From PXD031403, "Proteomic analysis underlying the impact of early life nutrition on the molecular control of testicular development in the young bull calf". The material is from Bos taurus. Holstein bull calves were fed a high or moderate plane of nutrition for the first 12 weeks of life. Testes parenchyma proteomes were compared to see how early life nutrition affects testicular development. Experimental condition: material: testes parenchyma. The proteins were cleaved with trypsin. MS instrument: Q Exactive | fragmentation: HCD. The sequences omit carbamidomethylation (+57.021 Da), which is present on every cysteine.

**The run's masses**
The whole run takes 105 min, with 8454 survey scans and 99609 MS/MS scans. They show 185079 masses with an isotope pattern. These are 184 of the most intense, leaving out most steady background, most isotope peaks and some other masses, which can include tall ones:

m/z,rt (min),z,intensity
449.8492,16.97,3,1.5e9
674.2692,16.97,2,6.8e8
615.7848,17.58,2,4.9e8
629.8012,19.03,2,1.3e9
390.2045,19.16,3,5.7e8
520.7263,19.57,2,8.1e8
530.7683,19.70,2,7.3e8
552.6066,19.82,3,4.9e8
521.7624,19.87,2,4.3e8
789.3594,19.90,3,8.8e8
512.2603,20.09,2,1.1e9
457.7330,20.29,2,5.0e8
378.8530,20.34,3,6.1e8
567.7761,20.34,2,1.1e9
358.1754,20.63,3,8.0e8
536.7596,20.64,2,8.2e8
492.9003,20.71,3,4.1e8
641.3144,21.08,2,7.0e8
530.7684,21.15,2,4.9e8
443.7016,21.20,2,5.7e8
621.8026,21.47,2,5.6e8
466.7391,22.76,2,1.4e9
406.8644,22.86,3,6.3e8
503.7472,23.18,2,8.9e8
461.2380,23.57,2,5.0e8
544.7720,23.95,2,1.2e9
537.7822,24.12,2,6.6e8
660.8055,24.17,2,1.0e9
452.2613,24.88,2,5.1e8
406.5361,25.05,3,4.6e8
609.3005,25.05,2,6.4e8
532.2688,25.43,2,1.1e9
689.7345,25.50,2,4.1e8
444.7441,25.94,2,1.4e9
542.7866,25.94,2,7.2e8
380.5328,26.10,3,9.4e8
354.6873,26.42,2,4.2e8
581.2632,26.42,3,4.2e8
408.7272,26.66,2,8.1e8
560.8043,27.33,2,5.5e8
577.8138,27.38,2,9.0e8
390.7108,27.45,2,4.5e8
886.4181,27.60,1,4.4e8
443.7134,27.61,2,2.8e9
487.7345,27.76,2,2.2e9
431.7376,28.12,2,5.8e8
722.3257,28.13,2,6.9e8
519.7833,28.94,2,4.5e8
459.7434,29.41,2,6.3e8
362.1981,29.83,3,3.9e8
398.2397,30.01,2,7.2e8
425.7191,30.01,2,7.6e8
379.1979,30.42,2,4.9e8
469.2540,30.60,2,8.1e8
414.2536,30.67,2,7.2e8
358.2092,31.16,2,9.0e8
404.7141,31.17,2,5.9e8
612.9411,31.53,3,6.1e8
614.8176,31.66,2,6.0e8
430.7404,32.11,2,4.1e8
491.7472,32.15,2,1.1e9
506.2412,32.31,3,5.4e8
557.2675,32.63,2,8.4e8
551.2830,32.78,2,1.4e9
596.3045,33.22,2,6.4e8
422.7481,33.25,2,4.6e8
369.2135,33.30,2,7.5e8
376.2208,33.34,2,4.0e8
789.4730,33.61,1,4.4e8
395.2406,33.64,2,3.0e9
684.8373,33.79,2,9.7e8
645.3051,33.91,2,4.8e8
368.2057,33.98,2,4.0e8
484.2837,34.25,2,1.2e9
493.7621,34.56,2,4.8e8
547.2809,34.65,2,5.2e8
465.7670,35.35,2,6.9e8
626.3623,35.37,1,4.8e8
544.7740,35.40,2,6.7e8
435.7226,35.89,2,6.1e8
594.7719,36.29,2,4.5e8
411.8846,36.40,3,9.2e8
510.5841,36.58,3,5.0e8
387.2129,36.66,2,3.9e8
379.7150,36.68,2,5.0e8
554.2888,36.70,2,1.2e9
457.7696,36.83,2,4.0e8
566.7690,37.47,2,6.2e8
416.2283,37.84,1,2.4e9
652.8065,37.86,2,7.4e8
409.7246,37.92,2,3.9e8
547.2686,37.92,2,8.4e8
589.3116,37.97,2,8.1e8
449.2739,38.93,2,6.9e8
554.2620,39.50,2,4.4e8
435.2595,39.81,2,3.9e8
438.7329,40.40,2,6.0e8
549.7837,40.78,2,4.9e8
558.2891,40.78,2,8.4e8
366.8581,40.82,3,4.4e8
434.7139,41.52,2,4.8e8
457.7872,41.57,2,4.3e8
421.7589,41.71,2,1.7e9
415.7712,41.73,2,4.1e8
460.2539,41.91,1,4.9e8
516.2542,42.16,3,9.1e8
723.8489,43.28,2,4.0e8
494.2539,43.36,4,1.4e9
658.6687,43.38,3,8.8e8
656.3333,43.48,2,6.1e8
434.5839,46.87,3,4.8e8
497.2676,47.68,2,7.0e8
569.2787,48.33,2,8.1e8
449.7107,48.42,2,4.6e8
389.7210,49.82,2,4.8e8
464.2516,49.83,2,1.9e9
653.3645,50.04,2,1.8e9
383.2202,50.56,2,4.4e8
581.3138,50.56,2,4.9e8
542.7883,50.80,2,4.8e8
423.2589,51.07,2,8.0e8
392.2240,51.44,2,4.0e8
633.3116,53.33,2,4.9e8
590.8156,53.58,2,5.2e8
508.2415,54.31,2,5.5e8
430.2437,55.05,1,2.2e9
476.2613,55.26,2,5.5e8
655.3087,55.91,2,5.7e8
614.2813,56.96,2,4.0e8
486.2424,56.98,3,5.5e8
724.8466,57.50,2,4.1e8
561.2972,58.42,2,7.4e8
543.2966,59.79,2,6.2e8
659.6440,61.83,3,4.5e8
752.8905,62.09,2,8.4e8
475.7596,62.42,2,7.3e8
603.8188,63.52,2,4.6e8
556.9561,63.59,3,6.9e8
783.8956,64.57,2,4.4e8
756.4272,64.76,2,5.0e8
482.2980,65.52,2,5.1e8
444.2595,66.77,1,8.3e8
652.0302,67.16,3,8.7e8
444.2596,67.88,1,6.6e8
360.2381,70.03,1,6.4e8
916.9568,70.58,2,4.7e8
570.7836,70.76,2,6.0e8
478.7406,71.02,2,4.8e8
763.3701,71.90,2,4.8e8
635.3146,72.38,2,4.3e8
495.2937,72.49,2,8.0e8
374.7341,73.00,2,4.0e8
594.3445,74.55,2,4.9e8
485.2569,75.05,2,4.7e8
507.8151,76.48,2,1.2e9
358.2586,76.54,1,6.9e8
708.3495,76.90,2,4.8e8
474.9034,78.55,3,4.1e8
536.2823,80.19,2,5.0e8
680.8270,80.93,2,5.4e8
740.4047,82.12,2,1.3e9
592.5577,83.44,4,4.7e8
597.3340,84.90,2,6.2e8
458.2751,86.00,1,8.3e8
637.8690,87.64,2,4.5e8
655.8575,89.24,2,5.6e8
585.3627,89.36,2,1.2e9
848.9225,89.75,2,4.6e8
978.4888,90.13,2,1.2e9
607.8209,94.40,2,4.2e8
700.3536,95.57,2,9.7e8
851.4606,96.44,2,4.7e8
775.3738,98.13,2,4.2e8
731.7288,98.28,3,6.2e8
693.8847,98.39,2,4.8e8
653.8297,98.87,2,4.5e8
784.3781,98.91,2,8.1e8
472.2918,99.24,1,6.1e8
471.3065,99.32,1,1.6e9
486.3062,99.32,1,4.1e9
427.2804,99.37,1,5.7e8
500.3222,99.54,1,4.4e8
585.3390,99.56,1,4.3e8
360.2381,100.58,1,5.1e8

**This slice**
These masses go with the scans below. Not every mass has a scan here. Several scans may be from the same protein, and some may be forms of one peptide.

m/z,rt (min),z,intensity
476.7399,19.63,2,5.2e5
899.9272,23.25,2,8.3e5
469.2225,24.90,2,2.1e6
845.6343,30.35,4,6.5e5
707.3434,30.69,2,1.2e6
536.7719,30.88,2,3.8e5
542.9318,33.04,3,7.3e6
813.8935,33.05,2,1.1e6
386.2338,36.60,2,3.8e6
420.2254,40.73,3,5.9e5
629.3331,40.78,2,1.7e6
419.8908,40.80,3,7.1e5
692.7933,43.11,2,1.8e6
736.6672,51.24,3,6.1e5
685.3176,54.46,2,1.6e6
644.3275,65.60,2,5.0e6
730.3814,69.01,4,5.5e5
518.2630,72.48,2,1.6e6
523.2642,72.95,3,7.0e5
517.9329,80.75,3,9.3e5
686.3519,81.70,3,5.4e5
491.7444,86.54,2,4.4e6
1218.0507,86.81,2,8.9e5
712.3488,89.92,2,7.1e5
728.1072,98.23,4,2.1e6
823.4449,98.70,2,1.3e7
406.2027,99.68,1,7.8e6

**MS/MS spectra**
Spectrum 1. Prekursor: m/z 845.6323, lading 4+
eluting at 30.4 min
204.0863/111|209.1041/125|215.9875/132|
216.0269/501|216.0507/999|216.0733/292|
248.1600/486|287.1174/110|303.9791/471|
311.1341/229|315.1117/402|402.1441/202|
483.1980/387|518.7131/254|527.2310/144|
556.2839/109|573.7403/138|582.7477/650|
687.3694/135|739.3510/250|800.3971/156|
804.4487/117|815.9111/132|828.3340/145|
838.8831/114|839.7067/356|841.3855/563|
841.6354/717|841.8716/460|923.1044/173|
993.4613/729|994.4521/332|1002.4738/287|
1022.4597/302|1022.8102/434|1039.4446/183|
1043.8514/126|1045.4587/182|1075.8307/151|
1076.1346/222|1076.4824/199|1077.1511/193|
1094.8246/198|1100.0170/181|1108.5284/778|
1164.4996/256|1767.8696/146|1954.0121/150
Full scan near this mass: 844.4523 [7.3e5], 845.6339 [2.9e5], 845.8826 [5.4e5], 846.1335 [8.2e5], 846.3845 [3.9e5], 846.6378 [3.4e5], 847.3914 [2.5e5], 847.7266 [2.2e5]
Explained peaks: {"y2 +TK": 248.1600, "y6": 687.3694, "y14(2+)": 800.3971, "y18(2+)": 1002.4738, "y20(2+) +PD": 1108.5284, "y20(3+)": 739.3510, "y26(3+)": 923.1044, "y28(3+) +PN": 993.4613, "y29(3+) +S": 1022.4597, "y30(3+) +C": 1075.8307, "y31(3+) +G": 1094.8246, "b3 +PGC": 315.1117, "b4 +S": 402.1441, "b9": 828.3340, "b10(2+) +H": 483.1980, "b11(2+) +A": 518.7131, "b12 +Q": 1164.4996, "b12(2+)": 582.7477, "y20-NH3(2+)": 1100.0170, "b12-H2O(2+)": 573.7403, "a3": 287.1174, "parent-NH3(4+)": 841.3855, "int(AH)": 209.1041, "parent-NH3(4+) M+1": 841.6354}
Best hit: PGCSPNSGAHAQPDTSSEVPRTEDNTPVQDTK, probability 90%

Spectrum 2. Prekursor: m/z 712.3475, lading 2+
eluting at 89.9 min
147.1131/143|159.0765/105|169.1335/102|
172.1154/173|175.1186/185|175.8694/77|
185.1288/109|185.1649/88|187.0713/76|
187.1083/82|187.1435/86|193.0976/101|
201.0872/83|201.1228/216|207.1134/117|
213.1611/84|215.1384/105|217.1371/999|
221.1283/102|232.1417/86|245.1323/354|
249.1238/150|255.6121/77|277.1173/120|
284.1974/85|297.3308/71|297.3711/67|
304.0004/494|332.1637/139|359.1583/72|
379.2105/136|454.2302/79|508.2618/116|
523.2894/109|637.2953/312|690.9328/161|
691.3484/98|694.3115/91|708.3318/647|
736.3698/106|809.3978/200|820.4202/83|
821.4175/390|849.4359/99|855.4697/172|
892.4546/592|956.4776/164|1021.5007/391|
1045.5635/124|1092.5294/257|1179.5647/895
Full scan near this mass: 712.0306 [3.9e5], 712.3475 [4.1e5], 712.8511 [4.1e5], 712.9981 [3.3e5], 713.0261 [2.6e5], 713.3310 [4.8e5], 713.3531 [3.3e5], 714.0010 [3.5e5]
Explained peaks: {"y1 +R": 175.1186, "y2 +G": 232.1417, "y3 +F": 379.2105, "y5 +EE": 637.2953, "y6 +A": 708.3318, "y7 +L": 821.4175, "y8 +A": 892.4546, "y9 +E": 1021.5007, "y10 +A": 1092.5294, "y11 +S": 1179.5647, "b2 +ML": 245.1323, "b3 +S": 332.1637, "a2": 217.1371, "int(SA)": 159.0765, "int(AL)": 185.1288, "int(AE)": 201.0872, "int(LS)": 201.1228, "int(EF-CO)": 249.1238, "int(EF)": 277.1173, "int(SAEA)": 359.1583}
Best hit: MLSAEALAEEFGR, probability 99%

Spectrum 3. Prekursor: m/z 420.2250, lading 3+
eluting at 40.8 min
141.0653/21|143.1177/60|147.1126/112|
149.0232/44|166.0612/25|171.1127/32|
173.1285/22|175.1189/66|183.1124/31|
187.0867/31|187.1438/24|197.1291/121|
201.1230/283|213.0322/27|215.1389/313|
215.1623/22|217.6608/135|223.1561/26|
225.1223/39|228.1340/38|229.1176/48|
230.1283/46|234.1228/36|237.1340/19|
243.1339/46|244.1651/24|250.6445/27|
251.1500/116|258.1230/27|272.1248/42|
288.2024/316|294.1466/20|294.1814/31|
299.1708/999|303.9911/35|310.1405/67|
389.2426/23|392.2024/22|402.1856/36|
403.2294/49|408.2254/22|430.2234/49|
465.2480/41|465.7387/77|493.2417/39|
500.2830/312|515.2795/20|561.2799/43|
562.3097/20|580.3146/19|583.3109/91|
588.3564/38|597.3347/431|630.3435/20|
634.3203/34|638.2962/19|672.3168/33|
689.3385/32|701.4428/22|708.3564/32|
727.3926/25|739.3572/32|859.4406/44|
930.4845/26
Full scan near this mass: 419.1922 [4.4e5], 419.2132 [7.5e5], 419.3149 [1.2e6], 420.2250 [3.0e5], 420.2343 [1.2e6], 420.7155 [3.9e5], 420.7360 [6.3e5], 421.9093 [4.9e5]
Explained peaks: {"y1 +K": 147.1126, "y4 +HNY": 561.2799, "y5 +Q": 689.3385, "y7 +GI": 859.4406, "y7(2+)": 430.2234, "y8 +A": 930.4845, "y8(2+)": 465.7387, "y9(2+) +V": 515.2795, "b2 +DI": 229.1176, "y5-NH3": 672.3168, "a2": 201.1230}
Best hit: DIVAGIQHNYK picked at isotope +1, probability 85%

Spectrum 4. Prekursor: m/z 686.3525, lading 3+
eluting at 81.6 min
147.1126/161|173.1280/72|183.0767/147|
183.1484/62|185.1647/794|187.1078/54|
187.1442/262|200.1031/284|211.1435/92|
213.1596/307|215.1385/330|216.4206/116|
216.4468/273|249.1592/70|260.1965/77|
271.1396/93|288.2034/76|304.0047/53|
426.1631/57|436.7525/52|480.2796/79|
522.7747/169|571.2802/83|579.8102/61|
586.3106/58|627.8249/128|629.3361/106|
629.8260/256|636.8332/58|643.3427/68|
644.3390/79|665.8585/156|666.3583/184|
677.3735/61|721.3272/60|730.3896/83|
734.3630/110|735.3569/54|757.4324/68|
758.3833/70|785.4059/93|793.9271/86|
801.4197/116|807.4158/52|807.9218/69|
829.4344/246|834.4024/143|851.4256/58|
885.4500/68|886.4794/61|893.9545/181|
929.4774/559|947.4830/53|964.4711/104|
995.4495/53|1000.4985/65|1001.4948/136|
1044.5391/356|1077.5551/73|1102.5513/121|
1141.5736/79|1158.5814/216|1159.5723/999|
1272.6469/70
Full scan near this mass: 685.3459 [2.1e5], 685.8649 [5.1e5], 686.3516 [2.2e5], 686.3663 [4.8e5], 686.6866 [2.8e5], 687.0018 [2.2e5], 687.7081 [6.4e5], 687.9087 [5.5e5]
Explained peaks: {"y2 +LR": 288.2034, "y7(2+)": 436.7525, "y11(2+)": 665.8585, "y13(2+) +QQ": 793.9271, "y14(2+) +A": 829.4344, "y15(2+) +E": 893.9545, "y16(2+) +A": 929.4774, "b2 +AQ": 200.1031, "b3 +A": 271.1396, "y13-NH3(2+)": 785.4059, "y15-NH3(2+)": 885.4500, "b2-NH3": 183.0767, "int(PVFDAL)": 643.3427, "y11(2+) M+1": 666.3583}
Best hit: AQAEAQQPVFDALRDELR, probability 90%

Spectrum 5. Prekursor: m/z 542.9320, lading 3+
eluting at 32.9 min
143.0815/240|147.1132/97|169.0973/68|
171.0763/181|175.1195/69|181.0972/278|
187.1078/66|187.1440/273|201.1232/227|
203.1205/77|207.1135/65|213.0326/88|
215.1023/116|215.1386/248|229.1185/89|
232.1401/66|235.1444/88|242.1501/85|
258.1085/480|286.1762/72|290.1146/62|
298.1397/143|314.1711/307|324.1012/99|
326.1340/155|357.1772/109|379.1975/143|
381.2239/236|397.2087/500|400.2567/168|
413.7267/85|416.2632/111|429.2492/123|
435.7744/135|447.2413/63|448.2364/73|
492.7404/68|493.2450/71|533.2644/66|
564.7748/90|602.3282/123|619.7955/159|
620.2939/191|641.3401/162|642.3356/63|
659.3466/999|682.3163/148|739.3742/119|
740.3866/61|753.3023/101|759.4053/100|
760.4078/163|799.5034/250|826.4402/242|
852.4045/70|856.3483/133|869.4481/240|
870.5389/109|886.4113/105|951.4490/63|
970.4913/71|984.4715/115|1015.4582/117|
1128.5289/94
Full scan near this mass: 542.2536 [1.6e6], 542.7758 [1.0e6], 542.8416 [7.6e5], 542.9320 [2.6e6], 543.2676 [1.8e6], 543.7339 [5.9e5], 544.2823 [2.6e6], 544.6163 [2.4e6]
Explained peaks: {"y1 +K": 147.1132, "y3 +PH": 381.2239, "y6 +TQE": 739.3742, "y7 +M(ox)": 886.4113, "y8 +E": 1015.4582, "y9 +L": 1128.5289, "y9(2+)": 564.7748, "b2 +AA": 143.0815, "b3 +D": 258.1085, "y4-NH3": 493.2450, "y8-CH4SO": 951.4490, "y10-H2O(2+)": 619.7955, "y10-NH3(2+)": 620.2939, "int(DLQ)": 357.1772}
Best hit: AADLQLEM(ox)TQEPHK, probability 99%

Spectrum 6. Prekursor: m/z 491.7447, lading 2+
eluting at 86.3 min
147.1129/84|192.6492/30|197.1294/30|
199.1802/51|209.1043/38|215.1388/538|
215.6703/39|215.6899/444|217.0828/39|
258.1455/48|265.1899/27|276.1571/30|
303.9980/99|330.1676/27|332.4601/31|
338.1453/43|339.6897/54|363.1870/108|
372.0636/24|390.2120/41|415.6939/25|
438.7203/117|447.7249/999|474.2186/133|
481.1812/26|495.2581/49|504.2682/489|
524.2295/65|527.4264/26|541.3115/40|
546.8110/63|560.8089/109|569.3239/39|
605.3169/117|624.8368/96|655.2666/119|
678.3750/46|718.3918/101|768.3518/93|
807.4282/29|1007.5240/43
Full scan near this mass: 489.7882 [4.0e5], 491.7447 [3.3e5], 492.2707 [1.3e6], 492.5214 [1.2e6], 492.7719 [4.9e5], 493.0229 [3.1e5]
Explained peaks: {"y2 +PV": 215.1388, "b2 +AH": 209.1043, "b3 +E": 338.1453, "b4 +W": 524.2295, "b5 +M": 655.2666, "b6 +L": 768.3518, "y2-H2O": 197.1294}
Best hit: AHEWMLPV, probability 98%

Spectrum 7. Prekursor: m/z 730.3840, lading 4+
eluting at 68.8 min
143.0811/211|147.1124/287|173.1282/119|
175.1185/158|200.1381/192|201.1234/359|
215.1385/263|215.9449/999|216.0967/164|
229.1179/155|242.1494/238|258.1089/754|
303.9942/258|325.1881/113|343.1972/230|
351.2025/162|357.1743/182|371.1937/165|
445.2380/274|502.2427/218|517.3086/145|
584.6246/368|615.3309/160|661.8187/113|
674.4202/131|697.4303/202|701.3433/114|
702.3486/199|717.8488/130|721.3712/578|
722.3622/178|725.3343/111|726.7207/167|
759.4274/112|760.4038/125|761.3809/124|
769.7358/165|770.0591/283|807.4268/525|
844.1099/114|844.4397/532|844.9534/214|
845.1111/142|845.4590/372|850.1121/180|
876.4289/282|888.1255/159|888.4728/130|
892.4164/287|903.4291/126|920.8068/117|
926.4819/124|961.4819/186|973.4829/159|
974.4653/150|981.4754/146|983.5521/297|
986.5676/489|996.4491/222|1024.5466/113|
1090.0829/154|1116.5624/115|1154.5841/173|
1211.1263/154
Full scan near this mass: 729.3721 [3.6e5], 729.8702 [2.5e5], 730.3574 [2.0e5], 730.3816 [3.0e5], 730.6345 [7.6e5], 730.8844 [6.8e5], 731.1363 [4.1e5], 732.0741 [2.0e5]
Compared with scan 5, the neutral mass is about 1291.73 Da heavier. Recurring here: that scan's b2, b3 and y1.
Explained peaks: {"y1 +K": 147.1124, "y3 +FG": 351.2025, "y6 +PLL": 674.4202, "y9 +PSQ": 986.5676, "y19(3+)": 726.7207, "y20(3+) +E": 769.7358, "y21(3+) +L": 807.4268, "y22(3+) +Q": 850.1121, "b2 +AA": 143.0811, "b3 +D": 258.1089, "b4 +L": 371.1937, "b9": 973.4829, "a4": 343.1972, "int(DLQ)": 357.1743}
Best hit: AADLQLEMTQEPHKKPDPSQPLLFGK, probability 90%

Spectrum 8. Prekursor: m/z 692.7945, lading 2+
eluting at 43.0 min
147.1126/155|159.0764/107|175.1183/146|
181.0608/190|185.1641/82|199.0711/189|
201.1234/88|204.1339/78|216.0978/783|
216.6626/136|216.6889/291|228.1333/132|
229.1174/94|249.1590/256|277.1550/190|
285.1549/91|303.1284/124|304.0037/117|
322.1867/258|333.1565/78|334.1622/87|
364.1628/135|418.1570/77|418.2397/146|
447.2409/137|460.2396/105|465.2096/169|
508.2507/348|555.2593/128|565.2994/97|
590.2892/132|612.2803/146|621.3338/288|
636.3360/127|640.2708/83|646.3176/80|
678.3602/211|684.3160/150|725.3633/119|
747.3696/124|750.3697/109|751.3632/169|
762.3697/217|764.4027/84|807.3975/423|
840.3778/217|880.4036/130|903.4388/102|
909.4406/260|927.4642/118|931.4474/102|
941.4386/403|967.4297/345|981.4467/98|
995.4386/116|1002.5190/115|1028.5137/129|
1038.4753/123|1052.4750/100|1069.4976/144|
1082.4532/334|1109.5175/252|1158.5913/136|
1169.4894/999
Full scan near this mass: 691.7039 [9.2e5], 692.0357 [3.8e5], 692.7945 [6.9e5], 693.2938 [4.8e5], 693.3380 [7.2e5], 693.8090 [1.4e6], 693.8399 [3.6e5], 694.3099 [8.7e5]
Explained peaks: {"y1 +R": 175.1183, "y2 +F": 322.1867, "y4 +GE": 508.2507, "y5 +L": 621.3338, "y6 +E": 750.3697, "y7 +G": 807.3975, "y8 +C": 967.4297, "y9 +D": 1082.4532, "y10 +S": 1169.4894, "b2 +SQ": 216.0978, "b3 +S": 303.1284, "b4 +D": 418.1570, "y11-H2O(2+)": 640.2708, "b2-NH3": 199.0711}
Best hit: SQSDCGELGEFR, probability 99%
Probably co-isolated: TGGTQTDLFTCGK/2 at m/z 693.32, with y1 147.1126, b2 159.0764, y2 204.1339, y3 364.1628, y4 465.2096, y5 612.2803, y6 725.3633, y8 941.4386, y9 1069.4976

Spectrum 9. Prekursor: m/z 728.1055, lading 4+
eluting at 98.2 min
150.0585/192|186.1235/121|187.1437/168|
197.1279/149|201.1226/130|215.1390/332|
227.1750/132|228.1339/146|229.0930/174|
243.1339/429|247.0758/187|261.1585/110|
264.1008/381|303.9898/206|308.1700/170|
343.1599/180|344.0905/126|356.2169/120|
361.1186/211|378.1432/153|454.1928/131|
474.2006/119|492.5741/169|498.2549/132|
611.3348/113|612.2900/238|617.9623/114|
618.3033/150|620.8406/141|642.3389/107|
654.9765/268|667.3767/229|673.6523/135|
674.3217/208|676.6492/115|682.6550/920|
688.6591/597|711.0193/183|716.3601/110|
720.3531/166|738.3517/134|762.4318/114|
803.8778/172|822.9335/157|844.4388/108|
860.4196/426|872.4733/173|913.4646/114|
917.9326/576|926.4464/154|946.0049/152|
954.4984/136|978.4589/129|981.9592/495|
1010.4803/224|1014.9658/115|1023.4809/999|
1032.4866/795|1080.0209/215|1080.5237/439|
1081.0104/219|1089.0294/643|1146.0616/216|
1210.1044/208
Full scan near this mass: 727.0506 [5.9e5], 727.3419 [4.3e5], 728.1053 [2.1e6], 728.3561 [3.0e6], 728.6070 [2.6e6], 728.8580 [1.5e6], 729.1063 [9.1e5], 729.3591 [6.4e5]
Explained peaks: {"y1 +M": 150.0585, "y2 +N": 264.1008, "y3 +N": 378.1432, "b3 +VAH": 308.1700, "b12(2+)": 674.3217, "b13(2+) +Q": 738.3517, "b13(3+)": 492.5741, "b14(2+) +M": 803.8778, "b15(2+) +L": 860.4196, "b16(2+) +D": 917.9326, "b16(3+)": 612.2900, "b17(2+) +Q": 981.9592, "b17(3+)": 654.9765, "b18(2+) +T": 1032.4866, "b18(3+)": 688.6591, "b19(2+) +L": 1089.0294, "y2-NH3": 247.0758, "y3-NH3": 361.1186, "y4-NH3": 474.2006, "b18-H2O(2+)": 1023.4809, "b19-H2O(2+)": 1080.0209, "b19-NH3(2+)": 1080.5237, "int(TL-CO)": 187.1437, "int(TL-H2O)": 197.1279, "int(LS)": 201.1226, "int(TL)": 215.1390, "int(LL)": 227.1750, "int(NL)": 228.1339, "int(NN)": 229.0930, "int(LE)": 243.1339, "int(LLE)": 356.2169}
Best hit: VAHAKEENLSMHQMLDQTLLELNNM, probability 99%

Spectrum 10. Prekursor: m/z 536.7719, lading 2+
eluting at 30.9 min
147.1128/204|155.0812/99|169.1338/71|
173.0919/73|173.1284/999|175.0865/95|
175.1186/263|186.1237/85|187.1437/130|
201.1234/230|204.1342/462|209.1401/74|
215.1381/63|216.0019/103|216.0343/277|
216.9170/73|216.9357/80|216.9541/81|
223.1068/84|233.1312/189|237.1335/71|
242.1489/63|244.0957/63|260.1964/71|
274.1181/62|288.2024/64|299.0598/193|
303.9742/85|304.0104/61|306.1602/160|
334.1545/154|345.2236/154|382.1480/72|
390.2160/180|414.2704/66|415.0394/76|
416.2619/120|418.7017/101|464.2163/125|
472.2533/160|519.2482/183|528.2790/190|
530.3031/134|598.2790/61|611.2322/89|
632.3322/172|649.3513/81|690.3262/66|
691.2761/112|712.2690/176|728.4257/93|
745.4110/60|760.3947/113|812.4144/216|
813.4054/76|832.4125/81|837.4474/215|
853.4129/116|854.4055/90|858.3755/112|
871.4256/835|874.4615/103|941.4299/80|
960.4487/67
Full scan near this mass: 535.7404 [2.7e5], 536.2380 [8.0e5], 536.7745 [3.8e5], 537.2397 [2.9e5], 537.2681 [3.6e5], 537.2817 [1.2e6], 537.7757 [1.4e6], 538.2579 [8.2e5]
Explained peaks: {"y1 +K": 147.1128, "y2 +L": 260.1964, "y6": 649.3513, "y7 +Y": 812.4144, "y6-NH3": 632.3322, "a2": 233.1312}
Best hit: M(ox)IYSSTNLK, probability 90%

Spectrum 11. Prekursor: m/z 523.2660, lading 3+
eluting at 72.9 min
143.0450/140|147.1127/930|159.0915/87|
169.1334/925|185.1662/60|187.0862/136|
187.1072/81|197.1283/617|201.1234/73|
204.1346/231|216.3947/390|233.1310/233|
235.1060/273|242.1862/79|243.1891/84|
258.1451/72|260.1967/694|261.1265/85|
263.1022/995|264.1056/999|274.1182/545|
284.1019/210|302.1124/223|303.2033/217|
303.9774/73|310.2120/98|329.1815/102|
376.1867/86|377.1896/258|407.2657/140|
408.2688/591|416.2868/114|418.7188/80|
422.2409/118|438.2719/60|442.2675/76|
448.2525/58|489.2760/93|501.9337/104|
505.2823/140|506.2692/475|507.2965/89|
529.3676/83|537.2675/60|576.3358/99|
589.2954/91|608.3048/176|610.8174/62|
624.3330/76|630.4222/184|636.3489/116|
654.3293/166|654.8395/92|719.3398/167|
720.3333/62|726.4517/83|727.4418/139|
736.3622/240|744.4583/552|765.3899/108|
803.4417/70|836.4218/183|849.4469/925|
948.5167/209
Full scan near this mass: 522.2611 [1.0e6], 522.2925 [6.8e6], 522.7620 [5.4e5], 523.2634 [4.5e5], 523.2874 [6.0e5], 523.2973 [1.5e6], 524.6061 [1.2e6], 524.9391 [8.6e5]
Explained peaks: {"y1 +K": 147.1127, "y4 +FGR": 507.2965, "y5 +E": 636.3489, "y6 +E": 765.3899, "y7 +A": 836.4218, "y7(2+)": 418.7188, "y11(2+)": 610.8174, "y12(2+) +S": 654.3293, "b2 +M(ox)L": 261.1265, "b2-CH4SO": 197.1283, "a2": 233.1310, "parent-CH4SO(3+)": 501.9337}
Best hit: M(ox)LSAEALAEEFGRK, probability 90%
Probably co-isolated: DWNTLIVGK/2 at m/z 523.29, with y2 204.1346, b2 302.1124, y3 303.2033, y4 416.2868, y5 529.3676, y6 630.4222, y7 744.4583

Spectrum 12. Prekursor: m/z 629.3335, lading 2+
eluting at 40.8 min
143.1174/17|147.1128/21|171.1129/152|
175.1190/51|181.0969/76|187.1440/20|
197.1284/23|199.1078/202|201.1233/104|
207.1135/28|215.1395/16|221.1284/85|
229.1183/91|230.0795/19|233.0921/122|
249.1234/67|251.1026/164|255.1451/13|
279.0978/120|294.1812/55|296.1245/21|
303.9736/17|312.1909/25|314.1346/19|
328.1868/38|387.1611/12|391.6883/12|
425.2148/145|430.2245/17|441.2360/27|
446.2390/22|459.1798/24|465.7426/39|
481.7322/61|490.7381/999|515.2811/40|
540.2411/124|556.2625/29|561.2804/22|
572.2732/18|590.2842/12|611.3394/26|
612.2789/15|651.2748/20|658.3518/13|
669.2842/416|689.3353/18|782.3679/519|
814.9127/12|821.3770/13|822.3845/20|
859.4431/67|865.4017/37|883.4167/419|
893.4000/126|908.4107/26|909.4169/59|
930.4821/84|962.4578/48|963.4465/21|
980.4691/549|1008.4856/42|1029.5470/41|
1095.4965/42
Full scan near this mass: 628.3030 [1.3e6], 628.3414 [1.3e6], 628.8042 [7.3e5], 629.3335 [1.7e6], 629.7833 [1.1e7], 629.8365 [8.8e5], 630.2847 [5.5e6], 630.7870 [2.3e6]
Explained peaks: {"y1 +K": 147.1128, "y4 +HNY": 561.2804, "y5 +Q": 689.3353, "y7 +GI": 859.4431, "y7(2+)": 430.2245, "y8 +A": 930.4821, "y8(2+)": 465.7426, "y9 +V": 1029.5470, "y9(2+)": 515.2811, "b2 +DI": 229.1183, "b3 +V": 328.1868, "a2": 201.1233}
Best hit: DIVAGIQHNYK, probability 90%

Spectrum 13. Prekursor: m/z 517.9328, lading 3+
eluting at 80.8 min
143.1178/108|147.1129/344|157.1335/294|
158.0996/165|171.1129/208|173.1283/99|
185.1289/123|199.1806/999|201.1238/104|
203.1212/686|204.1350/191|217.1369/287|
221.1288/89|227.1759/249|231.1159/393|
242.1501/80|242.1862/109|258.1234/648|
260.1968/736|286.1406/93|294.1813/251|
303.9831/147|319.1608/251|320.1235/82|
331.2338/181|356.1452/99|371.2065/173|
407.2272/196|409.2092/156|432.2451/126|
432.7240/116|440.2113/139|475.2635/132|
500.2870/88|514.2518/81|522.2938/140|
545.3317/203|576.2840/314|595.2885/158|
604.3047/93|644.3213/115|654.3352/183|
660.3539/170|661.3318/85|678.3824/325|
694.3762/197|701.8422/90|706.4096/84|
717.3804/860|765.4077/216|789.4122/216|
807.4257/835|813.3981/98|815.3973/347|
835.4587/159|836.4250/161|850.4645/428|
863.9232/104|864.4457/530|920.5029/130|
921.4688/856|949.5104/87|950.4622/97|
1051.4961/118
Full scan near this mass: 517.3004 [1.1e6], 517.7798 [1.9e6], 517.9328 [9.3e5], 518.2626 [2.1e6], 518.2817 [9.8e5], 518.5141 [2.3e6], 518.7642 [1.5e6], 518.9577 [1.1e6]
Compared with scan 11, the neutral mass is about 16.00 Da lighter. The peaks in common include that scan's y1, y7 and y12(2+).
Explained peaks: {"y1 +K": 147.1129, "y7": 836.4250, "y8 +L": 949.5104, "y8(2+)": 475.2635, "y12(2+)": 654.3352, "a2": 217.1369}
Best hit: MLSAEALAEEFGRK, probability 90%
Probably co-isolated: LGFGDLIDGK/2 at m/z 517.78, with b2 171.1129, y2 204.1350, y3 319.1608, y4 432.2451, y5 545.3317, y6 660.3539, y7 717.3804, y8 864.4457, y9 921.4688

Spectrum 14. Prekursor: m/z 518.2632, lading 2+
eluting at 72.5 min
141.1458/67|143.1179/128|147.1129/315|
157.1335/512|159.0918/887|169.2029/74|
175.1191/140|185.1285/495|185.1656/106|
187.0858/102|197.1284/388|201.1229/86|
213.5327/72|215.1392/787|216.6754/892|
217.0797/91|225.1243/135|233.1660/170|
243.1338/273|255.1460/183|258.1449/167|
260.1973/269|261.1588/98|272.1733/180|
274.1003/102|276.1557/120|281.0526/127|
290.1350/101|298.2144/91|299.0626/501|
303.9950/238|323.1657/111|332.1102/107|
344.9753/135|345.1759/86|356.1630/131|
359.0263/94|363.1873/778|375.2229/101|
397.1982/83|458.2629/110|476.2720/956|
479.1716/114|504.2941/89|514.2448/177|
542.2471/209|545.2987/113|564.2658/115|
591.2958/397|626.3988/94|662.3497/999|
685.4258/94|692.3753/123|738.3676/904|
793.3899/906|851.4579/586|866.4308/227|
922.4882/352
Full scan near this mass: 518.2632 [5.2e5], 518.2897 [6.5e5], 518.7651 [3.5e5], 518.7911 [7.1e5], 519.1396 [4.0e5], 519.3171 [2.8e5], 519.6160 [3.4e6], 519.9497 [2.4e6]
Explained peaks: {"y1 +K": 147.1129, "y2 +E": 276.1557, "y3 +S": 363.1873, "y4 +L": 476.2720, "y5 +W": 662.3497, "y6 +M": 793.3899, "y6(2+)": 397.1982, "b2 +EL": 243.1338, "y2-H2O": 258.1449, "y3-H2O": 345.1759, "y4-H2O": 458.2629, "y5-NH3(2+)": 323.1657, "b2-H2O": 225.1243, "b3-H2O": 356.1630, "b4-H2O": 542.2471, "a2": 215.1392, "int(LS)": 201.1229, "int(SE)": 217.0797, "Imm-W": 159.0918}
Best hit: ELMWLSEK, probability 99%

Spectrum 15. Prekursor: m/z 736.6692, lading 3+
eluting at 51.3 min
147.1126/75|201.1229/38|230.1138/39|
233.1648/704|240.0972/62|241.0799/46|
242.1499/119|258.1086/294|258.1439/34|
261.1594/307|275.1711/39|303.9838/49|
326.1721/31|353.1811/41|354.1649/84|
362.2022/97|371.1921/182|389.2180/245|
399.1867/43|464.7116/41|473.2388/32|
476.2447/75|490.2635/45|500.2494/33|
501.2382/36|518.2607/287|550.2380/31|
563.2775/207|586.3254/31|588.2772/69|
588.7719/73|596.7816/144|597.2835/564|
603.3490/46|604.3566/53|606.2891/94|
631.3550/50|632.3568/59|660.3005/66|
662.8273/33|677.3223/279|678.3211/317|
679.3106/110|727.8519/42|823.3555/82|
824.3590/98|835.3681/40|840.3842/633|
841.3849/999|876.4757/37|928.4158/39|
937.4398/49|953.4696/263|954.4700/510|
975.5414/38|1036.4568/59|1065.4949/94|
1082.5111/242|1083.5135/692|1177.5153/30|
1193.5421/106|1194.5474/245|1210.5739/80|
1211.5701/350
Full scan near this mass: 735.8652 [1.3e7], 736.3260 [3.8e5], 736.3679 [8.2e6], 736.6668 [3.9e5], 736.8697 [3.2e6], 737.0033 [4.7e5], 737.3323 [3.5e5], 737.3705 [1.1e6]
Explained peaks: none
Best hit: none found
Some peaks fit a peptide that may have been co-isolated: FLQEIYNSNSQK/2 at m/z 735.86, with y1 147.1126, b2 261.1594, y2 275.1711, y3 362.2022, b3 389.2180, y4 476.2447, b4 518.2607, y5 563.2775, y6 677.3223, y7 840.3842, y8 953.4696, y9 1082.5111, y10 1210.5739

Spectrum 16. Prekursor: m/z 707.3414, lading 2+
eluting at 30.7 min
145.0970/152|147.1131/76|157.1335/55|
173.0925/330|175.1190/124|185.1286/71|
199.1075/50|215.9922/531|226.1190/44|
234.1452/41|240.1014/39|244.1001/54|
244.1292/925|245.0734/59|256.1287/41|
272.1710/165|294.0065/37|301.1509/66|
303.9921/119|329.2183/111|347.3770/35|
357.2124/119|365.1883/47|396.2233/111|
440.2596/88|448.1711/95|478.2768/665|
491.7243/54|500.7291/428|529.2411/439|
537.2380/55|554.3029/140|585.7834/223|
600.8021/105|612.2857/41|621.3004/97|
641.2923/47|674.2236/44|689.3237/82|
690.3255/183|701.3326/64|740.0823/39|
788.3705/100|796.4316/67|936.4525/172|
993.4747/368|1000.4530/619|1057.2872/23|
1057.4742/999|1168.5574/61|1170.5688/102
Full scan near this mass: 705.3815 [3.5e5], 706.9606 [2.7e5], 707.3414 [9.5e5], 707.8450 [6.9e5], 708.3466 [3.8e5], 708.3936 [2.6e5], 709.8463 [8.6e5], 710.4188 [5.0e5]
Explained peaks: {"y1 +R": 175.1190, "y2 +P": 272.1710, "y4 +PA": 440.2596, "y6 +GG": 554.3029, "y7 +M(ox)": 701.3326, "y8 +S": 788.3705, "y10 +PD": 1000.4530, "y10(2+)": 500.7291, "y11 +G": 1057.4742, "y11(2+)": 529.2411, "y12 +L": 1170.5688, "y12(2+)": 585.7834, "y13(2+) +A": 621.3004, "b2 +TA": 173.0925, "b3 +A": 244.1292, "b4 +L": 357.2124, "y10-CH4SO": 936.4525, "y10-H2O(2+)": 491.7243, "y11-CH4SO": 993.4747, "b3-H2O": 226.1190, "b5-H2O": 396.2233, "a2": 145.0970, "a4": 329.2183, "int(AL-CO)": 157.1335, "int(AL)": 185.1286}
Best hit: TAALGPDSM(ox)GGPAPR, probability 99%

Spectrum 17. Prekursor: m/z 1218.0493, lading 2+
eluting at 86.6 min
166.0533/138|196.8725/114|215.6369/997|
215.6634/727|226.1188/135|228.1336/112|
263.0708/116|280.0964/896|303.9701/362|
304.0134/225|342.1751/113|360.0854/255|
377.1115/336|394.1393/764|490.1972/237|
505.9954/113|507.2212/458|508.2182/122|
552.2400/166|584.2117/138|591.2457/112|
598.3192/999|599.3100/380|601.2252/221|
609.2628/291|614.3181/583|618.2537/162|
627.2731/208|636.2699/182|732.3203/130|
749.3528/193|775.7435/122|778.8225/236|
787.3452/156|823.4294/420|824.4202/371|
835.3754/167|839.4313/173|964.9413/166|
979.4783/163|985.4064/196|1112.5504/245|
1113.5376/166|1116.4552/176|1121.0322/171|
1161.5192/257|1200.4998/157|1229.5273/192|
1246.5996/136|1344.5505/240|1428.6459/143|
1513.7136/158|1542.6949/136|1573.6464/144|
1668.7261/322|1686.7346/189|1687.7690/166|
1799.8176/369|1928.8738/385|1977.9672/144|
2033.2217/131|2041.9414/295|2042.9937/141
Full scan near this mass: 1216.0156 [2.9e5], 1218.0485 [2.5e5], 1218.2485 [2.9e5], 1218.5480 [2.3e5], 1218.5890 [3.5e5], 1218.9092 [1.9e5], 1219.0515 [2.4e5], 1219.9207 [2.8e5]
Explained peaks: {"y1 +M(ox)": 166.0533, "y2 +N": 280.0964, "y3 +N": 394.1393, "y4 +L": 507.2212, "y5 +E": 636.2699, "y6 +L": 749.3528, "b8": 985.4064, "b9 +M": 1116.4552, "b10 +L": 1229.5273, "b11 +D": 1344.5505, "b13 +QT": 1573.6464, "b13(2+)": 787.3452, "b14 +L": 1686.7346, "b15 +L": 1799.8176, "b16 +E": 1928.8738, "b16(2+)": 964.9413, "b17 +L": 2041.9414, "y2-NH3": 263.0708, "y3-NH3": 377.1115, "y4-NH3": 490.1972, "y5-H2O": 618.2537, "y6-NH3": 732.3203, "b13-NH3(2+)": 778.8225, "b14-H2O": 1668.7261, "b14-NH3(2+)": 835.3754, "b17-CH4SO": 1977.9672, "int(NL)": 228.1336, "int(LNN)": 342.1751}
Best hit: EENLSM(ox)HQMLDQTLLELNNM(ox), probability 95%

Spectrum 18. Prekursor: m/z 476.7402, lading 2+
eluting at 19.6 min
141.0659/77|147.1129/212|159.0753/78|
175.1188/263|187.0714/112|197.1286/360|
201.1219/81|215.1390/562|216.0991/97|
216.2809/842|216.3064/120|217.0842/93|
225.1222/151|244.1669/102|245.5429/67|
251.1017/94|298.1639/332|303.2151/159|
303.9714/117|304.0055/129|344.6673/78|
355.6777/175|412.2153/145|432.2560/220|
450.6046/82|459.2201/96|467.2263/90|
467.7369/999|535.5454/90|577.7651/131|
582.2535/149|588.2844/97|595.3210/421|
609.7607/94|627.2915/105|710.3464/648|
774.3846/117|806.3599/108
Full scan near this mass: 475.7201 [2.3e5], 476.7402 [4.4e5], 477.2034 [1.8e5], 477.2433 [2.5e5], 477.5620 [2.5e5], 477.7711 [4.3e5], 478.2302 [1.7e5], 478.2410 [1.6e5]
Explained peaks: {"y1 +K": 147.1129, "y2 +R": 303.2151, "y3 +E": 432.2560, "y4 +Y": 595.3210, "y4(2+)": 298.1639, "y5 +D": 710.3464, "y5(2+)": 355.6777, "y6(2+) +L": 412.2153, "b6": 806.3599, "b2-H2O": 225.1222, "a2": 215.1390, "parent-H2O(2+)": 467.7369}
Best hit: ELDYERK, probability 99%

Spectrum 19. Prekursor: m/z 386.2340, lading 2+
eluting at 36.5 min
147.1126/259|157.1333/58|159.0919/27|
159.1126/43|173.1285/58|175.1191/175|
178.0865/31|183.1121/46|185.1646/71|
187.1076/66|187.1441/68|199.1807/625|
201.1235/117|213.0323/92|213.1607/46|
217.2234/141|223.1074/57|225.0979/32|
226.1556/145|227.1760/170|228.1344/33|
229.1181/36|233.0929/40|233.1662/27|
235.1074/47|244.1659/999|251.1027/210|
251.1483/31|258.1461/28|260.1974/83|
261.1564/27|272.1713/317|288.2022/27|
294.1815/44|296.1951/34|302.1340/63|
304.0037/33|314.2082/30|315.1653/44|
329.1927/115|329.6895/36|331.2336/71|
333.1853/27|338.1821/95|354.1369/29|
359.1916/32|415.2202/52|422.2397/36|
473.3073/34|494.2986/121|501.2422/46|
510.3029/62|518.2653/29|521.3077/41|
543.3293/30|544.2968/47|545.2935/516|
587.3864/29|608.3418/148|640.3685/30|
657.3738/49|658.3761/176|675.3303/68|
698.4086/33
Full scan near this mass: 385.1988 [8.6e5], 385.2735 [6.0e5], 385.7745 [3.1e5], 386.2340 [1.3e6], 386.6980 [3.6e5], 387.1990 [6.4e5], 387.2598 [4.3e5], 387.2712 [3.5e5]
Explained peaks: {"y1 +K": 147.1126, "y2 +P": 244.1659, "y3 +D": 359.1916, "y5 +SV": 545.2935, "y6 +L": 658.3761, "y6(2+)": 329.6895, "b2 +LL": 227.1760, "b3 +S": 314.2082, "y2-H2O": 226.1556, "y6-H2O": 640.3685, "b3-H2O": 296.1951, "a2": 199.1807, "int(SV-CO)": 159.1126, "int(LS-CO)": 173.1285, "int(LS-H2O)": 183.1121, "int(SV)": 187.1076, "int(LS)": 201.1235, "int(SVD)": 302.1340, "int(LSVD)": 415.2202}
Best hit: LLSVDPK, probability 99%

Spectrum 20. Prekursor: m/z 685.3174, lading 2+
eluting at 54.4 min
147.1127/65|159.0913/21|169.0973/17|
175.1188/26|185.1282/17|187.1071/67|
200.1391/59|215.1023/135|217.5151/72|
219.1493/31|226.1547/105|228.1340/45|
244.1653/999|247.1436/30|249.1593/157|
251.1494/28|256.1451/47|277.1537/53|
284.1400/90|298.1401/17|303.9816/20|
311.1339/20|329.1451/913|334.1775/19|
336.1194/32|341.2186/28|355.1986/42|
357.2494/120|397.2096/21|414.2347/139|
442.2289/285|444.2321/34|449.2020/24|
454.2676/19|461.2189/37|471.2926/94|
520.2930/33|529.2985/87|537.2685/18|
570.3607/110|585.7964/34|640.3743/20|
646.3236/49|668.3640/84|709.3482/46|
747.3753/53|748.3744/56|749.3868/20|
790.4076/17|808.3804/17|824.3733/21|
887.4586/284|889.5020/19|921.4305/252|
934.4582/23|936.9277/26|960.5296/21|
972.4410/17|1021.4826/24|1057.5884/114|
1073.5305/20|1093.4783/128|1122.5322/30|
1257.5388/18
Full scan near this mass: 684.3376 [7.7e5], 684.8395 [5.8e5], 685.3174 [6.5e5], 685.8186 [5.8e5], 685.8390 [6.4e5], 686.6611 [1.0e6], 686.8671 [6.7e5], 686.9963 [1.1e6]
Explained peaks: {"y1 +R": 175.1188, "y5": 709.3482, "y6 +D": 824.3733, "y7 +P": 921.4305, "y7(2+)": 461.2189, "y9 +GD": 1093.4783, "b2 +LY": 277.1537, "b3 +G": 334.1775, "b4 +D": 449.2020, "a2": 249.1593}
Best hit: LYGDPDYLEER, probability 90%
Probably co-isolated: EAPWPSAQSEIR/2 at m/z 685.84, with b3 298.1401, y7 790.4076, y8 887.4586, y9 1073.5305

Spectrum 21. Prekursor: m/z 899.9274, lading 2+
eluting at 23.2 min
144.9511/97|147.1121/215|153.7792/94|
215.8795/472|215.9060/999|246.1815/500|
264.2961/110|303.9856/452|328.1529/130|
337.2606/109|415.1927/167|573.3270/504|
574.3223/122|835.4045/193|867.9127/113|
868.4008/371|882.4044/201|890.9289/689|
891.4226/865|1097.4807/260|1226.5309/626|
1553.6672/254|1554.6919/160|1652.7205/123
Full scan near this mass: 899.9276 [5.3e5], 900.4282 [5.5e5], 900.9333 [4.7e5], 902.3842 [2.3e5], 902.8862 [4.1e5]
Explained peaks: {"y1 +K": 147.1121, "y2 +V": 246.1815, "y5 +PTE": 573.3270, "y15(2+)": 835.4045, "b3 +EER": 415.1927, "b10": 1097.4807, "b11 +E": 1226.5309, "b14 +PTE": 1553.6672, "b15 +V": 1652.7205, "parent-H2O(2+)": 890.9289, "parent-NH3(2+)": 891.4226}
Best hit: EERPAGEQAEEPTEVK, probability 90%

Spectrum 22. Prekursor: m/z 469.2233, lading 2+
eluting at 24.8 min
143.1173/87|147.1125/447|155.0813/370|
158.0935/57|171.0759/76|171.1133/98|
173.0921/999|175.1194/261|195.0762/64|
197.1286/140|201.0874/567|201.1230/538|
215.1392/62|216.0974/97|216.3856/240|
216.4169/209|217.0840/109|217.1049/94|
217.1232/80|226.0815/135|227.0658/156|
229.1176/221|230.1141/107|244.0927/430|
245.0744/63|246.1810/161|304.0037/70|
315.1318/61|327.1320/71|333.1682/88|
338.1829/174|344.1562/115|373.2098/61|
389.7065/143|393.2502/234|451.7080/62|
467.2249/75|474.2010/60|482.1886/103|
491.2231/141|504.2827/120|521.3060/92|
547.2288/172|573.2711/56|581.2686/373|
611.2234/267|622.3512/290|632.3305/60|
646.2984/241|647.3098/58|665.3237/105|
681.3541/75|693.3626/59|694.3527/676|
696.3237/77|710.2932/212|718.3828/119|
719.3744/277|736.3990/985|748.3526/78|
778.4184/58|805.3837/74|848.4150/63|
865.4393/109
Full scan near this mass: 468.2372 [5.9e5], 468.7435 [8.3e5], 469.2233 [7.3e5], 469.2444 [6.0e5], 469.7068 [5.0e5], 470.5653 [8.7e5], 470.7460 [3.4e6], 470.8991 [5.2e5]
Explained peaks: {"y1 +R": 175.1194, "y2 +Y": 338.1829, "y3 +E": 467.2249, "y4 +N": 581.2686, "y5 +L": 694.3527, "b2 +DQ": 244.0927, "y1-NH3": 158.0935, "y6-NH3": 805.3837, "b2-H2O": 226.0815, "b2-NH3": 227.0658, "a2": 216.0974}
Best hit: DQLNEYR, probability 99%
Probably co-isolated: AENTQFVK/2 at m/z 468.74, with y1 147.1125, b2 201.0874, y2 246.1810, b3 315.1318, y3 393.2502, y4 521.3060, y6 736.3990, y7 865.4393

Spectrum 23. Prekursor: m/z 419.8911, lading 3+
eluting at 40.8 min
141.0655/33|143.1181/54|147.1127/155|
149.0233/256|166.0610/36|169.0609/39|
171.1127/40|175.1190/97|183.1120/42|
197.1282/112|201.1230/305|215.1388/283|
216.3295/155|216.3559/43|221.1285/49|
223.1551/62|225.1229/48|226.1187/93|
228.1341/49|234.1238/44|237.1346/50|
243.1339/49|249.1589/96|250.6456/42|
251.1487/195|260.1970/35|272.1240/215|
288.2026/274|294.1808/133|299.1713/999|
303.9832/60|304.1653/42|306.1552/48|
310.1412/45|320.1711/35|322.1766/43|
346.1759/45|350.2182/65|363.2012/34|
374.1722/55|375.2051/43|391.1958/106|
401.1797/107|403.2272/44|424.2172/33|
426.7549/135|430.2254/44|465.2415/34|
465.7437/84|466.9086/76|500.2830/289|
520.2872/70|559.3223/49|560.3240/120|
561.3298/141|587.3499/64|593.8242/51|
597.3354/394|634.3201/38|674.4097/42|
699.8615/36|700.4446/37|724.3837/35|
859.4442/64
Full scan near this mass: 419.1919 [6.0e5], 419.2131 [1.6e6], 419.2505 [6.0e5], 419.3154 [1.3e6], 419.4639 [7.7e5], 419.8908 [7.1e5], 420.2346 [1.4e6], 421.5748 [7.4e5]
The same neutral mass as scan 12, at another charge and at about the same time. The peaks in common include that scan's y1, y7, y7(2+) and y8(2+).
Explained peaks: {"y1 +K": 147.1127, "y3 +NY": 424.2172, "y7": 859.4442, "y7(2+)": 430.2254, "y8(2+) +A": 465.7437, "a2": 201.1230}
Best hit: DIVAGIQHNYK, probability 90%

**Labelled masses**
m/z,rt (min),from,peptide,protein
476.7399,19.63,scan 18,ELDYERK,TPM1
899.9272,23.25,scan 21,EERPAGEQAEEPTEVK,RCSD1
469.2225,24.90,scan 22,DQLNEYR,PLEC
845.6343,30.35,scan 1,PGCSPNSGAHAQPDTSSEVPRTEDNTPVQDTK,RCSD1
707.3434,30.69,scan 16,TAALGPDSM(ox)GGPAPR,YIF1A
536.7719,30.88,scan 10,M(ox)IYSSTNLK,RBM27
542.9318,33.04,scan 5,AADLQLEM(ox)TQEPHK,BCAT2
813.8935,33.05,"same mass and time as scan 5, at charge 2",AADLQLEM(ox)TQEPHK,BCAT2
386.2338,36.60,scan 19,LLSVDPK,EIF2AK2
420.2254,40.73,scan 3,DIVAGIQHNYK picked at isotope +1,NT5DC1
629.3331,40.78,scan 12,DIVAGIQHNYK,NT5DC1
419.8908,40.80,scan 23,DIVAGIQHNYK,NT5DC1
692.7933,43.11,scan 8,SQSDCGELGEFR,RCSD1
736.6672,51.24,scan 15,unknown,-
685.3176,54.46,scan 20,LYGDPDYLEER,CTPS1
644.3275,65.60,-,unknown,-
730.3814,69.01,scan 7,AADLQLEMTQEPHKKPDPSQPLLFGK,BCAT2
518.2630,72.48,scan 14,ELMWLSEK,PLEC
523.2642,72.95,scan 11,M(ox)LSAEALAEEFGRK,NT5DC1
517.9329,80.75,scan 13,MLSAEALAEEFGRK,NT5DC1
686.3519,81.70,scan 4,AQAEAQQPVFDALRDELR,PLEC
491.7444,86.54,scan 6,AHEWMLPV,BCAT2
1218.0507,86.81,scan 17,EENLSM(ox)HQMLDQTLLELNNM(ox),TPM1
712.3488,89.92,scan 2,MLSAEALAEEFGR,NT5DC1
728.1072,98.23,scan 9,VAHAKEENLSMHQMLDQTLLELNNM,TPM1
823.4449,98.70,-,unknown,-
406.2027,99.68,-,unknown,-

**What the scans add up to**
- Scans 1, 8 and 21: 3 peptides of CapZ-interacting protein (RCSD1, Q3ZBT0). These scans cover residues 177-188, 274-289 and 349-380 of its 381 residues.
- Scans 2, 3, 11, 12, 13 and 23: 3 peptides of 5'-nucleotidase domain-containing protein 1 (NT5DC1, Q2TBU5). These scans cover residues 93-106 and 161-171 of its 452 residues.
- Scans 4, 14 and 22: 3 peptides of Plectin (PLEC, A0A3Q1MRS3). These scans cover residues 766-773, 910-916 and 1304-1321 of its 4712 residues.
- Scans 5, 6 and 7: 3 peptides of Branched-chain-amino-acid aminotransferase, mitochondrial (BCAT2, Q5EA40). These scans cover residues 34-59 and 386-393 of its 393 residues.
- Scans 9, 17 and 18: 3 peptides of Tropomyosin alpha-4 chain (TPM1, A0A3Q1N0N4). These scans cover residues 243-249 and 433-457 of its 457 residues.